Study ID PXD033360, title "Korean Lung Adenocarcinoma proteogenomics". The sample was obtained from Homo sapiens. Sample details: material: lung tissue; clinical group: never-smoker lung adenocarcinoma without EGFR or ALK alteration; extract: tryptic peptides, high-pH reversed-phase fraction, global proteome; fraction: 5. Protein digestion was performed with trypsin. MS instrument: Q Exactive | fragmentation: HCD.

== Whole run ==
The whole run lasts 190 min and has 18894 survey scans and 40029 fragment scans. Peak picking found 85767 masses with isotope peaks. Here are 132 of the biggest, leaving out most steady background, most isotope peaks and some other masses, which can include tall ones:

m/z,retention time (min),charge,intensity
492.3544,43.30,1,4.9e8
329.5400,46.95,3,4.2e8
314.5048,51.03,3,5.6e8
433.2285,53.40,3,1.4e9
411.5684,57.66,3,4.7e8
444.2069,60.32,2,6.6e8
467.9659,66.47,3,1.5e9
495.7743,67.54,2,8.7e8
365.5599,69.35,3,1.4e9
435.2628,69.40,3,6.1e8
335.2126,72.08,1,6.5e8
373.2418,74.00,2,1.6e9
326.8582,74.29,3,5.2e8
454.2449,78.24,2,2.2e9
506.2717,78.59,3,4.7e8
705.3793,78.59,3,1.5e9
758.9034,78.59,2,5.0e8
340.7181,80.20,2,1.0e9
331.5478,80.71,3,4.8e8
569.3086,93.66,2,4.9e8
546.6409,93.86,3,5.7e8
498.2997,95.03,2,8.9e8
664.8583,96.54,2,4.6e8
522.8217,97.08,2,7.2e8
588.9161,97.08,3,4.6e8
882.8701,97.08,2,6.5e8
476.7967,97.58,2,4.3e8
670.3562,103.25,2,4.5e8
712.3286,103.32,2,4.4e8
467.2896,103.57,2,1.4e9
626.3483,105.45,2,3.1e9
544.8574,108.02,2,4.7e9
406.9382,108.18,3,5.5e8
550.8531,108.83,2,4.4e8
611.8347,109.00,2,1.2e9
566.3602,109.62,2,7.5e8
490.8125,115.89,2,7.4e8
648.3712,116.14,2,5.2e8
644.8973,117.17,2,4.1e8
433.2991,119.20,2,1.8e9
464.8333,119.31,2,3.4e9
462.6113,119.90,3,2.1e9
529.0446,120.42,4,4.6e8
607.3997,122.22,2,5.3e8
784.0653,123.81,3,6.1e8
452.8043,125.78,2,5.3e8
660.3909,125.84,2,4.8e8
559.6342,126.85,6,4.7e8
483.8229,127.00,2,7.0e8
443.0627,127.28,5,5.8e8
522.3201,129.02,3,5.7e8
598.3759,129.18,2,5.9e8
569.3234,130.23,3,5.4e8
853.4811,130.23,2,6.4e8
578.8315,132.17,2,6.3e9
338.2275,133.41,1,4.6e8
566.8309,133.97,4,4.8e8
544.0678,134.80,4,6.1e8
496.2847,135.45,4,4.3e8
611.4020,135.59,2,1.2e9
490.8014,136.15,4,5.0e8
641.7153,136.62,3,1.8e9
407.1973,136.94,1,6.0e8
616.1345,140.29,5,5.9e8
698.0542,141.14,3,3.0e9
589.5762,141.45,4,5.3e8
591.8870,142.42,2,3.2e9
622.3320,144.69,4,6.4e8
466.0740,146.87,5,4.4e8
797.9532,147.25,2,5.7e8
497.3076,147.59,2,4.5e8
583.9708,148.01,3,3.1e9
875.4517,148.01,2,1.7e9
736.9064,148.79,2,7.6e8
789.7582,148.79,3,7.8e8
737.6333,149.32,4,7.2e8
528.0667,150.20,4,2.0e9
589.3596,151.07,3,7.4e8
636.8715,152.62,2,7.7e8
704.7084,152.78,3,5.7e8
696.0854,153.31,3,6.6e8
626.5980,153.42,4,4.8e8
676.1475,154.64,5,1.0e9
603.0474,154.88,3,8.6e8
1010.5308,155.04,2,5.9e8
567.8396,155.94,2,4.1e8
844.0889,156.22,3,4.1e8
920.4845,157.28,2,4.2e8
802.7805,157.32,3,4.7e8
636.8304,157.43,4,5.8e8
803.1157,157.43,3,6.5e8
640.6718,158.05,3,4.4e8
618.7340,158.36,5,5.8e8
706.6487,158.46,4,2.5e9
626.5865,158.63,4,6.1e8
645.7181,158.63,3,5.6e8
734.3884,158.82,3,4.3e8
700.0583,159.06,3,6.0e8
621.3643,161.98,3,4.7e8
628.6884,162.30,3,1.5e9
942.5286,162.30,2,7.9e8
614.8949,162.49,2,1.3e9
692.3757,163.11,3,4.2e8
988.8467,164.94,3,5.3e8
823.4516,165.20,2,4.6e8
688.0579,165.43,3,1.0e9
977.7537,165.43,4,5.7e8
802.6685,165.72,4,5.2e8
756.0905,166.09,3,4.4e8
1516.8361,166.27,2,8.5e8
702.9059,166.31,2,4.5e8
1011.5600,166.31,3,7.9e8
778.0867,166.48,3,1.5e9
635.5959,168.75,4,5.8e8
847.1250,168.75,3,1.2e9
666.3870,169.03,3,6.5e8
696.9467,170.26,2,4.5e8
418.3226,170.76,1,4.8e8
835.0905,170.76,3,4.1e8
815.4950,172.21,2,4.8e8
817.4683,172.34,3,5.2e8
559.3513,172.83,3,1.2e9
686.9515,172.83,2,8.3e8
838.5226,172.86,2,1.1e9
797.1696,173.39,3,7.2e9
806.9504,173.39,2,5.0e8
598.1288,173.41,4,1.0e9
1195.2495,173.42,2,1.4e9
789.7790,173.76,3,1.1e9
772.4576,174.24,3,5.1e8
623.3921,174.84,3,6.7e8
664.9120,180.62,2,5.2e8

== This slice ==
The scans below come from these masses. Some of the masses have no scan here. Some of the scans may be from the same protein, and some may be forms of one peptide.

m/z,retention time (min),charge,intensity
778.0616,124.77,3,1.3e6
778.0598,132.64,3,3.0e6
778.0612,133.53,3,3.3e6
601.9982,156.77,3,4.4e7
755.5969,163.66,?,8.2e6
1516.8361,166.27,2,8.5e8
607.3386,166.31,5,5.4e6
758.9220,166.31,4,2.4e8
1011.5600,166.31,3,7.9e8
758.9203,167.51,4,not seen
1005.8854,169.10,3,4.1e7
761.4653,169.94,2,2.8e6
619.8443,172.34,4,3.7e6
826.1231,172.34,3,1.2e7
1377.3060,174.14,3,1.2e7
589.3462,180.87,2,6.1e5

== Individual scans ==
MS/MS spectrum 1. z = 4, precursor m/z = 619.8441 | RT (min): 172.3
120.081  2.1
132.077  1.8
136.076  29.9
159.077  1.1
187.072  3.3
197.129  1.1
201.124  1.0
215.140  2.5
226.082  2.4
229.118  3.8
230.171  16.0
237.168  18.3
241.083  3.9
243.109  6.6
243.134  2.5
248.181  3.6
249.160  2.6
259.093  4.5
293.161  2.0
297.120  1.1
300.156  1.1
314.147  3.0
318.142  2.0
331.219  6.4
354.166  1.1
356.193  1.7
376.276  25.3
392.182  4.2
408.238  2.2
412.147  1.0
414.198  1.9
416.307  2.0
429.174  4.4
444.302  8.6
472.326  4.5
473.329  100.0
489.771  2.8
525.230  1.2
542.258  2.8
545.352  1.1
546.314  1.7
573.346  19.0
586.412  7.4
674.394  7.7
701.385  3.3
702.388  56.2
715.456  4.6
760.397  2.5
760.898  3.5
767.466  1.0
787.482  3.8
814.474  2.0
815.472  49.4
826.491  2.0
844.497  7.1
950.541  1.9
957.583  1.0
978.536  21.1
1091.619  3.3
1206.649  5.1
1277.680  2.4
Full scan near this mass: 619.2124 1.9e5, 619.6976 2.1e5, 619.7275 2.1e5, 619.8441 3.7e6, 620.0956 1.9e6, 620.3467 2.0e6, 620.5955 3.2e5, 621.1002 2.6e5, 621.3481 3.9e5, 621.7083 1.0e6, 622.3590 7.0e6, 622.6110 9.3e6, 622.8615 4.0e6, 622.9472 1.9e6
Candidate sequences: {"(tmt)-TLEELYLDANQIEELPK(tmt)": "very strong, 99%"}
Source protein: Erbin (ERBIN, Q96RT1) (or a close relative)
Assigned peaks:
  473.329 y2
  702.388 b4
  815.472 b5
  136.076 imm. Y
  376.276 y1
  978.536 b6
  573.346 b3
  237.168 y2 2+
  230.171 tag ion
  444.302 b2
  674.394 a4
  586.412 y3
  844.497 y5
  243.109 internal-NQ
  331.219 b1
  1206.649 b8
  715.456 y4
  259.093 internal-EE
  429.174 internal-DANQ
  392.182 internal-YLD
  241.083 internal-EE-H2O
  229.118 internal-LD
  787.482 a5
  1091.619 b7
  187.072 internal-DA
  314.147 internal-ANQ
  243.134 internal-LE
  215.140 internal-LE-CO
  1277.680 b9
  826.491 y5-H2O
  416.307 a2
  950.541 a6
  414.198 internal-LDAN
  356.193 internal-NQI
  159.077 internal-DA-CO
  545.352 a3
  300.156 internal-LDA
  201.124 internal-LD-CO
  957.583 y6

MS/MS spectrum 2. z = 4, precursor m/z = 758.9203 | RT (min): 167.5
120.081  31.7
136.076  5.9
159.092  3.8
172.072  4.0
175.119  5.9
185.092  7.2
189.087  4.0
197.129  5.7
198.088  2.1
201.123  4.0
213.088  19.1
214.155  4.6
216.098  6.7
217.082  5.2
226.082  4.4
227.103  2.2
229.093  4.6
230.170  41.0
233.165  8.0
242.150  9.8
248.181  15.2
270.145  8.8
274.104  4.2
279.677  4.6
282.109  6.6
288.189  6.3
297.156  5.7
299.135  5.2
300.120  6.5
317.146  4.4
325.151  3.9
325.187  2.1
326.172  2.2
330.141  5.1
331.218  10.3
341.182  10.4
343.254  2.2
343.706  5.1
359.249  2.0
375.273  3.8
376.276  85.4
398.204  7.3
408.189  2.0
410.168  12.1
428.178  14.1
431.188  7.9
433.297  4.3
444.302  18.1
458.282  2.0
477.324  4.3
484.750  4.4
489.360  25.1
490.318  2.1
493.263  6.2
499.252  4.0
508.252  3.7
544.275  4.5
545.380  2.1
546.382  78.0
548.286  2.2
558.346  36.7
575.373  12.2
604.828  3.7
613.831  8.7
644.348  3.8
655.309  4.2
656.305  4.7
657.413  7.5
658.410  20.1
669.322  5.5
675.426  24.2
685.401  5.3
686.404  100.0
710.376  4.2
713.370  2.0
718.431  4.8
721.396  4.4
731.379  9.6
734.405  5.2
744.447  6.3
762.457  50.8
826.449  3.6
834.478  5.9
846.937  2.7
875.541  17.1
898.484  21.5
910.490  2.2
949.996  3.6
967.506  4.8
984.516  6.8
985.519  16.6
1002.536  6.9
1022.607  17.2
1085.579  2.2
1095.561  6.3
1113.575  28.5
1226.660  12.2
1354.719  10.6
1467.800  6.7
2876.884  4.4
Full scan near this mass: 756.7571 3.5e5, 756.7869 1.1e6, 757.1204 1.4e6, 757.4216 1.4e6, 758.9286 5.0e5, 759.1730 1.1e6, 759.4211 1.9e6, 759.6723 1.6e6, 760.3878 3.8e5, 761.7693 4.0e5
Candidate sequences: {"(tmt)-TLNQPDSQLQLTTGNGLFLSEGLK(tmt)": "very strong, 99%"}
Source protein: Alpha-1-antitrypsin (SERPINA1, P01009)
Assigned peaks:
  686.404 b4
  376.276 y1
  546.382 y3
  762.457 y5
  230.170 tag ion
  558.346 b3
  120.081 imm. F
  1113.575 b8
  489.360 y2
  675.426 y4
  898.484 b6
  658.410 a4
  213.088 internal-PD
  444.302 b2
  1022.607 y7
  875.541 y6
  985.519 b7
  428.178 internal-QPDS
  1226.660 b9
  1354.719 b10
  331.218 b1
  242.150 internal-QL
  657.413 y4-H2O
  185.092 internal-PD-CO
  1467.800 b11
  216.098 internal-SQ
  282.109 internal-PDS-H2O
  300.120 internal-PDS
  1095.561 b8-H2O
  744.447 y5-H2O
  669.322 internal-PDSQLQ
  217.082 internal-SE
  330.141 internal-TGNG
  967.506 b7-H2O
  214.155 internal-QL-CO
  229.093 internal-GNG
  274.104 internal-SEG
  172.072 internal-GN
  189.087 internal-SE-CO
  201.123 internal-LS
  1085.579 a8
  198.088 internal-SQ-H2O
  359.249 y1-NH3

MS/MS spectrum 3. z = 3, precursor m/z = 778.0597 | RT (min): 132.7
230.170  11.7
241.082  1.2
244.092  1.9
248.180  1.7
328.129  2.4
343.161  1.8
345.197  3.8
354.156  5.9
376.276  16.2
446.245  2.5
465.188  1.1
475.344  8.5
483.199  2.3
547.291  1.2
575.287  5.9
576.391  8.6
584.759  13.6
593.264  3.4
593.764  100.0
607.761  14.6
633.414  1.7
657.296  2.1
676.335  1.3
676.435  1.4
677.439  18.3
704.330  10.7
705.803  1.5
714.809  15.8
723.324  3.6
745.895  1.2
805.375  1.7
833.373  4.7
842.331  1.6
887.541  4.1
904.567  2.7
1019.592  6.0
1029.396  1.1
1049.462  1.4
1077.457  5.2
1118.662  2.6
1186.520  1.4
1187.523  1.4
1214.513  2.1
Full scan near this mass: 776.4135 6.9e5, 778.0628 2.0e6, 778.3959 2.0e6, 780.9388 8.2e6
Candidate sequences: {"(tmt)-DTEEED(-h2o)FHVDQVTTVK(tmt)": "strong, 85%"}
Source protein: Alpha-1-antitrypsin (SERPINA1, P01009)
Assigned peaks:
  677.439 y4
  376.276 y1
  714.809 b10 2+
  607.761 b8 2+
  230.170 tag ion
  704.330 b4
  576.391 y3
  475.344 y2
  1019.592 y7
  575.287 b3
  1077.457 b7
  833.373 b5
  887.541 y6-NH3
  345.197 b1
  904.567 y6
  1118.662 y8
  446.245 b2
  657.296 b9 2+
  1214.513 b8
  244.092 internal-DQ
  343.161 internal-VDQ
  805.375 a5
  705.803 b10-H2O 2+
  1049.462 a7
  1187.523 a8 13C
  1186.520 a8
  676.335 a4
  547.291 a3

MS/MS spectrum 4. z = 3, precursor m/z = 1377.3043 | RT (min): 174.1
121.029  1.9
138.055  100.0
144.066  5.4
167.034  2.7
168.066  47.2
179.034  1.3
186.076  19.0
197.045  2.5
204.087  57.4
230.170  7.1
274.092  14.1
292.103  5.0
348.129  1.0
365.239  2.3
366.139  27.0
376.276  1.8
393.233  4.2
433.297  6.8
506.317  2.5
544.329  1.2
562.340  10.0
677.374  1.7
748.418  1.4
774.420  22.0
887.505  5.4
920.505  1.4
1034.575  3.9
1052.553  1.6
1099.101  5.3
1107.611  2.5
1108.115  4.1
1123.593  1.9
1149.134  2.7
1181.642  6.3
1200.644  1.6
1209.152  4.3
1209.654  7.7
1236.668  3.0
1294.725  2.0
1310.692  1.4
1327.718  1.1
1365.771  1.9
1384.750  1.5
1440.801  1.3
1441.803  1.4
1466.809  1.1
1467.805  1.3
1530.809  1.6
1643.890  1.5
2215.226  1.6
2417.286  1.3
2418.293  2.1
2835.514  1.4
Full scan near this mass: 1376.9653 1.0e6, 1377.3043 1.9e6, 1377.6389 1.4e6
Candidate sequences: {"(tmt)-YLGN(HexNAc4Hex5NeuAc1)ATAIFFLPDEGK(tmt) picked at isotope +2": "strong, 90%"}
Source protein: Alpha-1-antitrypsin (SERPINA1, P01009)
Assigned peaks:
  138.055 HexNAc fragment oxonium
  204.087 HexNAc oxonium
  168.066 HexNAc-2H2O oxonium
  366.139 HexHexNAc oxonium
  774.420 y5
  186.076 HexNAc-H2O oxonium
  274.092 NeuAc-H2O oxonium
  562.340 y3
  1209.654 Y1 2+ 13C
  230.170 tag ion
  433.297 y2
  1181.642 y8
  887.505 y6
  144.066 HexNAc fragment oxonium
  292.103 NeuAc oxonium
  1209.152 Y1 2+
  393.233 b1
  1108.115 Y0 2+ 13C
  1034.575 y7
  506.317 b2
  1107.611 Y0 2+
  365.239 a1
  2418.293 Y1 13C
  1294.725 y9
  1365.771 y10
  376.276 y1
  1310.692 b10-NH3
  1441.803 b11 13C
  748.418 b5
  920.505 b7
  2417.286 Y1
  1440.801 b11
  1467.805 y11 13C
  544.329 y3-H2O
  1327.718 b10
  1466.809 y11

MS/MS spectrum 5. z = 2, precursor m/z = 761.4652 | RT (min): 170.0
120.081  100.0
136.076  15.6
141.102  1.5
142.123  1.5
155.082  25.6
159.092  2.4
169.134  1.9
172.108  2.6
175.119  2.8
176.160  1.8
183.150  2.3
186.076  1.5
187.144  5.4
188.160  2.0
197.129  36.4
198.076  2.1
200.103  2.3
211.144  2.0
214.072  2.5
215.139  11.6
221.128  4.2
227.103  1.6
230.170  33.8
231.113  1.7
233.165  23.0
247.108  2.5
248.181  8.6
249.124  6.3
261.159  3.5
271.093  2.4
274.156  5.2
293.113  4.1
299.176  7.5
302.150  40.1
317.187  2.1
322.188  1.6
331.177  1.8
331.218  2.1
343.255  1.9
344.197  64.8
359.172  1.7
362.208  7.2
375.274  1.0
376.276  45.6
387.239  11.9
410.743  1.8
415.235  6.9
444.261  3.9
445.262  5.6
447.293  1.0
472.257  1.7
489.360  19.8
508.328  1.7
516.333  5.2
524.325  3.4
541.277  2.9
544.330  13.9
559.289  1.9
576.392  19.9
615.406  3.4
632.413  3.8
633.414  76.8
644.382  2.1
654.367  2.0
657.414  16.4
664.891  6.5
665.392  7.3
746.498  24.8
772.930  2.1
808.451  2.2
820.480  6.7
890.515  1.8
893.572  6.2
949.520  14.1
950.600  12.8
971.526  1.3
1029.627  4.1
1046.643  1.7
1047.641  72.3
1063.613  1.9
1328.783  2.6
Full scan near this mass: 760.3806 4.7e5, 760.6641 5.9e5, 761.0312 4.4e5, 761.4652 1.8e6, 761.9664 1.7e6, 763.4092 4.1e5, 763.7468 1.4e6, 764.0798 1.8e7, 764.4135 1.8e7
Candidate sequences: {"LTFIPGFIGSLK(tmt)": "very strong, 99%"}
Source protein: Erbin (ERBIN, Q96RT1)
Assigned peaks:
  120.081 imm. F
  633.414 y4
  1047.641 y8
  344.197 b3-H2O
  376.276 y1
  302.150 internal-PGF
  197.129 b2-H2O
  230.170 tag ion
  155.082 internal-PG
  746.498 y5
  233.165 internal-FI-CO
  576.392 y3
  489.360 y2
  215.139 b2
  362.208 b3
  415.235 internal-FIPG
  249.124 internal-TF
  893.572 y6
  187.144 a2
  221.128 internal-TF-CO
  1029.627 y8-H2O
  261.159 internal-FI
  524.325 y8 2+
  615.406 y4-H2O
  183.150 internal-IP-CO
  211.144 internal-IP
  559.289 internal-PGFIGS
  472.257 internal-PGFIG
  231.113 internal-TF-H2O

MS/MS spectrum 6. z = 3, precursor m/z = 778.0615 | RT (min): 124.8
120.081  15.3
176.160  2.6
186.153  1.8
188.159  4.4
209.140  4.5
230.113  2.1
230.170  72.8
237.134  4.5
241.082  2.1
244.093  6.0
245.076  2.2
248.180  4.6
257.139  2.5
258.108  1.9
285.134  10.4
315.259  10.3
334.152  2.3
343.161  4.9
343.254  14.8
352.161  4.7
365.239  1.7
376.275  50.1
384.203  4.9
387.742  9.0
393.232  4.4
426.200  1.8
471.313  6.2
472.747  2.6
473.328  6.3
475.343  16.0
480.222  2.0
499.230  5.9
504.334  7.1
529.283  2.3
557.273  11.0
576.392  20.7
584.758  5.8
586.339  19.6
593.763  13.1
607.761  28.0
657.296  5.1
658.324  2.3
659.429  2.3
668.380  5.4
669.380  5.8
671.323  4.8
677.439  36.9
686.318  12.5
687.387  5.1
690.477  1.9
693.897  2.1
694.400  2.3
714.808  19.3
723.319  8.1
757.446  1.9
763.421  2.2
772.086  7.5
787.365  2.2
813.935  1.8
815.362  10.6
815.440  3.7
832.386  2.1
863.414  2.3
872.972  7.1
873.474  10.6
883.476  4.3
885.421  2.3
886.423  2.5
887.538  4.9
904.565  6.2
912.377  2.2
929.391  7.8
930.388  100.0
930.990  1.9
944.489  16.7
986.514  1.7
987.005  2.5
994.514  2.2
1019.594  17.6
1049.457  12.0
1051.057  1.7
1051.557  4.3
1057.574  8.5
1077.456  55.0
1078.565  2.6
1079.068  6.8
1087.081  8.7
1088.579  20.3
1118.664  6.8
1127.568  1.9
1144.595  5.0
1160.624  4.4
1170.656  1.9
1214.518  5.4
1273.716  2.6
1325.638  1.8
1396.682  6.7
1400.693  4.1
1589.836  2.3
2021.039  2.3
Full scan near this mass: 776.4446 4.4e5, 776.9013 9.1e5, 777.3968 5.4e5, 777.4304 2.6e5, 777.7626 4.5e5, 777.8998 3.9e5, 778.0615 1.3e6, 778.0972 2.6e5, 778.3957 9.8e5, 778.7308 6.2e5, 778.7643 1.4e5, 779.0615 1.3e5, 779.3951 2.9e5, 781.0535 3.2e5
Candidate sequences: {"(tmt)-D(-h2o)TEEEDFHVDQVTTVK(tmt)": "weak, 45%", "(tmt)-DTE(-h2o)EEDFHVDQVTTVK(tmt)": "very weak, 20%", "(tmt)-DT(-h2o)EEEDFHVDQVTTVK(tmt)": "very weak, 15%", "(tmt)-DTEE(-h2o)EDFHVDQVTTVK(tmt)": "very weak, 5%"}
Source protein: Alpha-1-antitrypsin (SERPINA1, P01009)
Assigned peaks, assuming the first:
  930.388 b6
  230.170 tag ion
  1077.456 b7
  376.275 y1
  677.439 y4
  607.761 b8 2+
  576.392 y3
  714.808 b10 2+
  1019.594 y7
  475.343 y2
  120.081 imm. F
  686.318 b4
  1049.457 a7
  557.273 b3
  815.362 b5
  285.134 internal-FH
  1118.664 y8
  904.565 y6
  244.093 internal-DQ
  499.230 internal-DFHV
  1214.518 b8
  657.296 b9 2+
  384.203 internal-FHV
  343.161 internal-VDQ
  887.538 y6-NH3
  352.161 internal-HVD
  237.134 internal-HV
  209.140 internal-HV-CO
  257.139 internal-FH-CO
  658.324 a4
  659.429 y4-H2O
  529.283 a3
  245.076 internal-ED
  912.377 b6-H2O
  787.365 a5
  480.222 internal-HVDQ

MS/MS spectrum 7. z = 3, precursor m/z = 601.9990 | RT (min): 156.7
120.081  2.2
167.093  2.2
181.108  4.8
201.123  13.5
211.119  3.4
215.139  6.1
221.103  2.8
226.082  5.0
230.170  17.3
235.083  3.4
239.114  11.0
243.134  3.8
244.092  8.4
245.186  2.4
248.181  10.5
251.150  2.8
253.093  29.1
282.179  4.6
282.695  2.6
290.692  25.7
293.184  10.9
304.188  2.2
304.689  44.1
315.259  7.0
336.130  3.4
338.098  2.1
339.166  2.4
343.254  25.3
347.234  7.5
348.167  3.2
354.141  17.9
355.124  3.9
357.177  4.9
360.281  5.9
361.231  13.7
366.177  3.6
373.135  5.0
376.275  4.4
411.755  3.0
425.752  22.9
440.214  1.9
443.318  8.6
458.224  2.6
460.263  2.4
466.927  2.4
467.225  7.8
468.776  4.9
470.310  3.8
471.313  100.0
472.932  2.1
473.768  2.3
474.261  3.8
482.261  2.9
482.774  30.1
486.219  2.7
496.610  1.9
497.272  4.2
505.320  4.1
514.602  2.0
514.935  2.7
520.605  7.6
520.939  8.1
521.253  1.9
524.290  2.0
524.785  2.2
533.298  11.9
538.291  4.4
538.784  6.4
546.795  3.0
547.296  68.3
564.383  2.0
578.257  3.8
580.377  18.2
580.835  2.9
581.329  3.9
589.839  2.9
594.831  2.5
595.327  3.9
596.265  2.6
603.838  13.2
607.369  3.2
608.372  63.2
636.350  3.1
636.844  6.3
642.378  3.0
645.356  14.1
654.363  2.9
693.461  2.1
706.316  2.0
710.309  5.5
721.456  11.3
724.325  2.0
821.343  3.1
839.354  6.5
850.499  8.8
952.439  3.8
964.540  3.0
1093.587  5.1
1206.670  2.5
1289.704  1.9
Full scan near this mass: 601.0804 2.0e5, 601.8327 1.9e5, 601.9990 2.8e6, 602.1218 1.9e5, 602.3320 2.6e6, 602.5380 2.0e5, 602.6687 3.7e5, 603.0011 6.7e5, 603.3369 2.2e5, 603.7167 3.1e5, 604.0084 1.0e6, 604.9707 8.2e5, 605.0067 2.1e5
Candidate sequences: {"(tmt)-LQHLENELTHDII": "very strong, 99%"}
Source protein: Alpha-1-antitrypsin (SERPINA1, P01009)
Assigned peaks:
  471.313 b2
  547.296 b7 2+
  608.372 b3
  304.689 b3 2+
  482.774 b6 2+
  253.093 internal-HD
  343.254 b1
  425.752 b5 2+
  580.377 a3
  354.141 internal-THD
  230.170 tag ion
  645.356 b9-H2O 2+
  361.231 b4 2+
  603.838 b8 2+
  721.456 b4
  239.114 internal-TH
  850.499 b5
  443.318 a2
  244.092 internal-EN
  467.225 internal-LTHD
  315.259 a1
  538.784 b7-NH3 2+
  215.139 internal-LT
  1093.587 b7
  226.082 internal-EN-H2O
  373.135 internal-ENE
  357.177 internal-LEN
  538.291 b7-H2O 2+
  497.272 y4
  355.124 internal-ENE-H2O
  595.327 b8-NH3 2+
  474.261 b6-NH3 2+
  243.134 internal-LE
  366.177 internal-HDI
  336.130 internal-THD-H2O
  211.119 internal-TH-CO
  964.540 b6
  654.363 b9 2+
  221.103 internal-TH-H2O
  251.150 internal-HL
  486.219 internal-LENE
  458.224 internal-NELT
  1206.670 b8
  594.831 b8-H2O 2+
  245.186 y2
  339.166 internal-LEN-H2O
  473.768 b6-H2O 2+
  693.461 a4
  1289.704 b9-H2O

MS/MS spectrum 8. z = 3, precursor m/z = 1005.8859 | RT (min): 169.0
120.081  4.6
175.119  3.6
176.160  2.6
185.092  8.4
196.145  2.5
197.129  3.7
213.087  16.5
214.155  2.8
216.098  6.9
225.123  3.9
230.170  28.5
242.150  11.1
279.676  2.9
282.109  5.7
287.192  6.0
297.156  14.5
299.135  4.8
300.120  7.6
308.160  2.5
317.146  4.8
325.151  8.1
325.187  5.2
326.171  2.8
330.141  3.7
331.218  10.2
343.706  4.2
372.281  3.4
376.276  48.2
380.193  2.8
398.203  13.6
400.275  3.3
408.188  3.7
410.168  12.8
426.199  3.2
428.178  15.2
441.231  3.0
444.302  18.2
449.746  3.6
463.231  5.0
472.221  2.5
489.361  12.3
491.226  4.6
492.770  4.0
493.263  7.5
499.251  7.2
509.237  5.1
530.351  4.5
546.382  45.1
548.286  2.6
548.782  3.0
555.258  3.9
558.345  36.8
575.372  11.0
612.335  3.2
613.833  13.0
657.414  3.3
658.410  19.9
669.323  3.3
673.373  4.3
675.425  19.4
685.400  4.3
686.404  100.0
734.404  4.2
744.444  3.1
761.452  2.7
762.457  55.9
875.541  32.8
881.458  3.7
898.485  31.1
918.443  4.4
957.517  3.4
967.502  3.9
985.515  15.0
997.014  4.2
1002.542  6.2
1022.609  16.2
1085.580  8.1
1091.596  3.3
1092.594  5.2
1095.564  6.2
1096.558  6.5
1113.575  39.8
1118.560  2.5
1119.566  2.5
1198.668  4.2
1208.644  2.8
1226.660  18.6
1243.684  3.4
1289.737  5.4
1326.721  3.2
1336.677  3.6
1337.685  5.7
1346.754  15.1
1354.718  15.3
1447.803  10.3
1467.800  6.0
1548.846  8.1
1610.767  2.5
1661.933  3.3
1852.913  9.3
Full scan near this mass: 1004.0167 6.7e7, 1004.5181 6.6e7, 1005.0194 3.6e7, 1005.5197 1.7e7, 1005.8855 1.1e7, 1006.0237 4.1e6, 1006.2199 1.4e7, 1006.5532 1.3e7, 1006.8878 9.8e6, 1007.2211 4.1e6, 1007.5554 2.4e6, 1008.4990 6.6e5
Against scan 2, this peptide measures about 17.02 Da lighter. The peaks in common include scan 2's b11, y1, y2, y3, y4, y5, y6 and y7.
Candidate sequences: {"(tmt)-TLNQPDSQLQLTTGN(-nh3)GLFLSEGLK(tmt)": "moderate, 70%"}
Source protein: Alpha-1-antitrypsin (SERPINA1, P01009), if the peptide is right
Assigned peaks:
  686.404 b4
  762.457 y5
  376.276 y1
  546.382 y3
  1113.575 b8
  558.345 b3
  875.541 y6
  898.485 b6
  230.170 tag ion
  658.410 a4
  675.425 y4
  1226.660 b9
  444.302 b2
  213.087 internal-PD
  1022.609 y7
  1354.718 b10
  428.178 internal-QPDS
  1346.754 y11
  985.515 b7
  489.361 y2
  242.150 internal-QL
  1447.803 y12
  331.218 b1
  185.092 internal-PD-CO
  1085.580 a8
  1548.846 y13
  325.151 internal-GN(-nh3)GL
  300.120 internal-PDS
  216.098 internal-SQ
  1096.558 b8-NH3
  1095.564 b8-H2O
  1467.800 b11
  282.109 internal-PDS-H2O
  1337.685 b10-NH3
  1289.737 y10
  120.081 imm. F
  530.351 a3
  1198.668 a9
  967.502 b7-H2O
  881.458 b6-NH3
  957.517 a7
  669.323 internal-PDSQLQ
  1661.933 y14
  657.414 y4-H2O
  1326.721 a10
  744.444 y5-H2O
  1208.644 b9-H2O
  214.155 internal-QL-CO

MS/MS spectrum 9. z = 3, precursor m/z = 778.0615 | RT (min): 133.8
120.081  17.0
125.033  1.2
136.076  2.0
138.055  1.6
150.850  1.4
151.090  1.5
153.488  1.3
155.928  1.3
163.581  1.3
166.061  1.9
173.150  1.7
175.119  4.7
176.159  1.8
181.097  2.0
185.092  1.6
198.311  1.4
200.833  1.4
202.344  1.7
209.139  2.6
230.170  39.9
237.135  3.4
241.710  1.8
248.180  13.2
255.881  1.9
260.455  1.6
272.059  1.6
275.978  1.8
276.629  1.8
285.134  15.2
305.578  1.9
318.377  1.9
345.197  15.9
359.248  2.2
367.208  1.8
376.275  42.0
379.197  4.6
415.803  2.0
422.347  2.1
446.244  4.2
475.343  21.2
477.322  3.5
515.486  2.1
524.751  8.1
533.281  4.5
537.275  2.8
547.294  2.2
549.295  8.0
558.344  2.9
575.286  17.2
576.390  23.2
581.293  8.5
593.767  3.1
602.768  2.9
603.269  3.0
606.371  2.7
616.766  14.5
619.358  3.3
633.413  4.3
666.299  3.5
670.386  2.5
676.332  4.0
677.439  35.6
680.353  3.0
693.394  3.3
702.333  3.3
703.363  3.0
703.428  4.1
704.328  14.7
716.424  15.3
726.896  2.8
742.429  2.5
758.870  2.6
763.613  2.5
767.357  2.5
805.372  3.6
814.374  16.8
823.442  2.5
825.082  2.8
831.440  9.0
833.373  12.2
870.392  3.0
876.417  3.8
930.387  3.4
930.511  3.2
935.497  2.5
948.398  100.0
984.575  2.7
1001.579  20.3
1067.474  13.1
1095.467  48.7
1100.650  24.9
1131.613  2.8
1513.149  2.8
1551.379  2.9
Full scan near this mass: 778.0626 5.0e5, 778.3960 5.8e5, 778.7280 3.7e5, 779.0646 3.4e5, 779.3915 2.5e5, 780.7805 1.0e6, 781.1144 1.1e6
Same precursor as scan 3. A modification may sit on another residue here, which would move the fragments between the two sites. Recurring here: scan 3's b2, b3, b4, b5, y1, y2, y3 and y4.
Candidate sequences: {"(tmt)-DTEEEDFHVD(-h2o)QVTTVK(tmt)": "strong, 85%"}
Source protein: Alpha-1-antitrypsin (SERPINA1, P01009)
Assigned peaks:
  948.398 b6
  1095.467 b7
  376.275 y1
  230.170 tag ion
  677.439 y4
  1100.650 y8
  576.390 y3
  475.343 y2
  1001.579 y7
  575.286 b3
  120.081 imm. F
  345.197 b1
  285.134 internal-FH
  704.328 b4
  616.766 b8 2+
  1067.474 a7
  833.373 b5
  446.244 b2
  676.332 a4
  805.372 a5
  666.299 b9 2+
  930.387 b6-H2O
  237.135 internal-HV
  619.358 y9 2+
  209.139 internal-HV-CO
  547.294 a3
  359.248 y1-NH3

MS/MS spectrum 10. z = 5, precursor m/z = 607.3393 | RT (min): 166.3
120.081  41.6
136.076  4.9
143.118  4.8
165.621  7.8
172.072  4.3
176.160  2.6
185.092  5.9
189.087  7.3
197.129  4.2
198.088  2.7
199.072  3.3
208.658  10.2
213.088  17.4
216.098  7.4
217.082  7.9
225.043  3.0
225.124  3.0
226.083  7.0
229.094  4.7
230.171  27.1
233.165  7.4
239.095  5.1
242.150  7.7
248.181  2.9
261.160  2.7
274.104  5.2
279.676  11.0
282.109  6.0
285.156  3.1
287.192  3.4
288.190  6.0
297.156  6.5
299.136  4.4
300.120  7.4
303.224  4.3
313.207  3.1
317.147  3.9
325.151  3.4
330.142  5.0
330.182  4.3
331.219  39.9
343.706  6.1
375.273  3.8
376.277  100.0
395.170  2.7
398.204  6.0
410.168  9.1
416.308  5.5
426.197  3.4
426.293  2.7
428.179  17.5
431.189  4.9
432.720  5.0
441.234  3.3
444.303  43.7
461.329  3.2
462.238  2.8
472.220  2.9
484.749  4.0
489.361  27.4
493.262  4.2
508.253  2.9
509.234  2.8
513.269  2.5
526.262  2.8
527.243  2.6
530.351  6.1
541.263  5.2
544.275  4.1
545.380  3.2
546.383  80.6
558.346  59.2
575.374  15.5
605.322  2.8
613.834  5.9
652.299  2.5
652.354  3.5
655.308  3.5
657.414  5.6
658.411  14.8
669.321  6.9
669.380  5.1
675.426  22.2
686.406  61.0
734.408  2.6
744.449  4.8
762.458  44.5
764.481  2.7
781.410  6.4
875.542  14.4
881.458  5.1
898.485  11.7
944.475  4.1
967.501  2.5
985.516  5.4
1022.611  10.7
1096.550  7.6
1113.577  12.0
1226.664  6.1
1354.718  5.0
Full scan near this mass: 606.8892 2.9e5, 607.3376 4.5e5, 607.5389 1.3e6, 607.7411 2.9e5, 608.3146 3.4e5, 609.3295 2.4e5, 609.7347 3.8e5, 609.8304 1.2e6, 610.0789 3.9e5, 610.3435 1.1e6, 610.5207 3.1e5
The same neutral mass as scan 2, in a different charge state. The peaks in common include that scan's b10, y1, y2, y3, y4, y5, y6 and y7.
Candidate sequences: {"(tmt)-TLNQPDSQLQLTTGNGLFLSEGLK(tmt)": "very strong, 99%"}
Source protein: Alpha-1-antitrypsin (SERPINA1, P01009)
Assigned peaks:
  376.277 y1
  546.383 y3
  686.406 b4
  558.346 b3
  762.458 y5
  444.303 b2
  120.081 imm. F
  331.219 b1
  489.361 y2
  230.171 tag ion
  675.426 y4
  428.179 internal-QPDS
  213.088 internal-PD
  658.411 a4
  875.542 y6
  1113.577 b8
  898.485 b6
  1022.611 y7
  217.082 internal-SE
  242.150 internal-QL
  1096.550 b8-NH3
  233.165 internal-LF-CO
  300.120 internal-PDS
  216.098 internal-SQ
  189.087 internal-SE-CO
  669.321 internal-PDSQLQ
  1226.664 b9
  530.351 a3
  282.109 internal-PDS-H2O
  185.092 internal-PD-CO
  657.414 y4-H2O
  416.308 a2
  985.516 b7
  274.104 internal-SEG
  541.263 internal-PDSQL
  881.458 b6-NH3
  669.380 b4-NH3
  330.142 internal-TGNG
  1354.718 b10
  744.449 y5-H2O
  229.094 internal-GNG
  303.224 a1
  172.072 internal-GN
  199.072 internal-SE-H2O
  285.156 internal-NGL
  261.160 internal-LF
  426.293 b2-H2O
  198.088 internal-SQ-H2O
  967.501 b7-H2O

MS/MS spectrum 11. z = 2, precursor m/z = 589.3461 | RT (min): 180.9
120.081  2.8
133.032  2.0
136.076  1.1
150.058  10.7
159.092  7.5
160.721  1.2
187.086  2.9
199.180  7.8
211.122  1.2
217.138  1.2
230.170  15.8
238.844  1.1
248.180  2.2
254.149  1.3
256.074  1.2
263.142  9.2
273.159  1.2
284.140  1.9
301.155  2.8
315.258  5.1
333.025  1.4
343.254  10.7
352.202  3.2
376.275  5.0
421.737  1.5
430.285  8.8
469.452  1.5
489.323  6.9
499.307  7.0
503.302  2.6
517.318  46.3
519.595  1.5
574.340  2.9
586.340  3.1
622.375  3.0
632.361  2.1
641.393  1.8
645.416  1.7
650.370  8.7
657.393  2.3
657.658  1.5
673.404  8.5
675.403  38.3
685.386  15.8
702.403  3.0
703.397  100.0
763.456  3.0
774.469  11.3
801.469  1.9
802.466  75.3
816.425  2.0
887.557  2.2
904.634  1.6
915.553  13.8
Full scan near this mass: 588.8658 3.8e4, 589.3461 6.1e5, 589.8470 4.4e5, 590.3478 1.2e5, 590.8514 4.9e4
Candidate sequences: {"(tmt)-LSSWVLLM": "very strong, 99%"}
Source protein: Alpha-1-antitrypsin (SERPINA1, P01009)
Assigned peaks:
  703.397 b4
  802.466 b5
  517.318 b3
  675.403 a4
  230.170 tag ion
  685.386 b4-H2O
  915.553 b6
  774.469 a5
  343.254 b1
  150.058 y1
  263.142 y2
  430.285 b2
  159.092 imm. W
  499.307 b3-H2O
  489.323 a3
  315.258 a1
  887.557 a6

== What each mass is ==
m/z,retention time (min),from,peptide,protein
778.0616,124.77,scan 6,(tmt)-D(-h2o)TEEEDFHVDQVTTVK(tmt) (site uncertain),SERPINA1
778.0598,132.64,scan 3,(tmt)-DTEEED(-h2o)FHVDQVTTVK(tmt),SERPINA1
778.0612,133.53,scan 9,(tmt)-DTEEEDFHVD(-h2o)QVTTVK(tmt),SERPINA1
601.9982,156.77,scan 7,(tmt)-LQHLENELTHDII,SERPINA1
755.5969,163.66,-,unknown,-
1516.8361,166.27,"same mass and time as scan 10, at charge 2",(tmt)-TLNQPDSQLQLTTGNGLFLSEGLK(tmt),SERPINA1
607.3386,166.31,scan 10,(tmt)-TLNQPDSQLQLTTGNGLFLSEGLK(tmt),SERPINA1
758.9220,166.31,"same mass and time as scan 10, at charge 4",(tmt)-TLNQPDSQLQLTTGNGLFLSEGLK(tmt),SERPINA1
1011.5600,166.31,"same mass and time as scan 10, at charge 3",(tmt)-TLNQPDSQLQLTTGNGLFLSEGLK(tmt),SERPINA1
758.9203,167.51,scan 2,(tmt)-TLNQPDSQLQLTTGNGLFLSEGLK(tmt),SERPINA1
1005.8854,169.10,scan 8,(tmt)-TLNQPDSQLQLTTGN(-nh3)GLFLSEGLK(tmt) (uncertain),"SERPINA1, if the peptide is right"
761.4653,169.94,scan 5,LTFIPGFIGSLK(tmt),ERBIN
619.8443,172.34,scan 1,(tmt)-TLEELYLDANQIEELPK(tmt),ERBIN (or a close relative)
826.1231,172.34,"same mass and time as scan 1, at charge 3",(tmt)-TLEELYLDANQIEELPK(tmt),ERBIN (or a close relative)
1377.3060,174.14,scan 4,(tmt)-YLGN(HexNAc4Hex5NeuAc1)ATAIFFLPDEGK(tmt) picked at isotope +2,SERPINA1
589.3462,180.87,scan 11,(tmt)-LSSWVLLM,SERPINA1

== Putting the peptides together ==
- Scans 1 and 5: 2 peptides of Erbin (ERBIN, Q96RT1). These scans cover residues 47-63 and 219-230 of its 1412 residues. 1 of the peptides could also come from a close relative.
- Scans 2, 3, 4, 6, 7, 9, 10 and 11: 5 peptides of Alpha-1-antitrypsin (SERPINA1, P01009). These scans cover residues 126-149, 226-241, 259-266 and 268-296 of its 418 residues. Scan 8 may belong here too.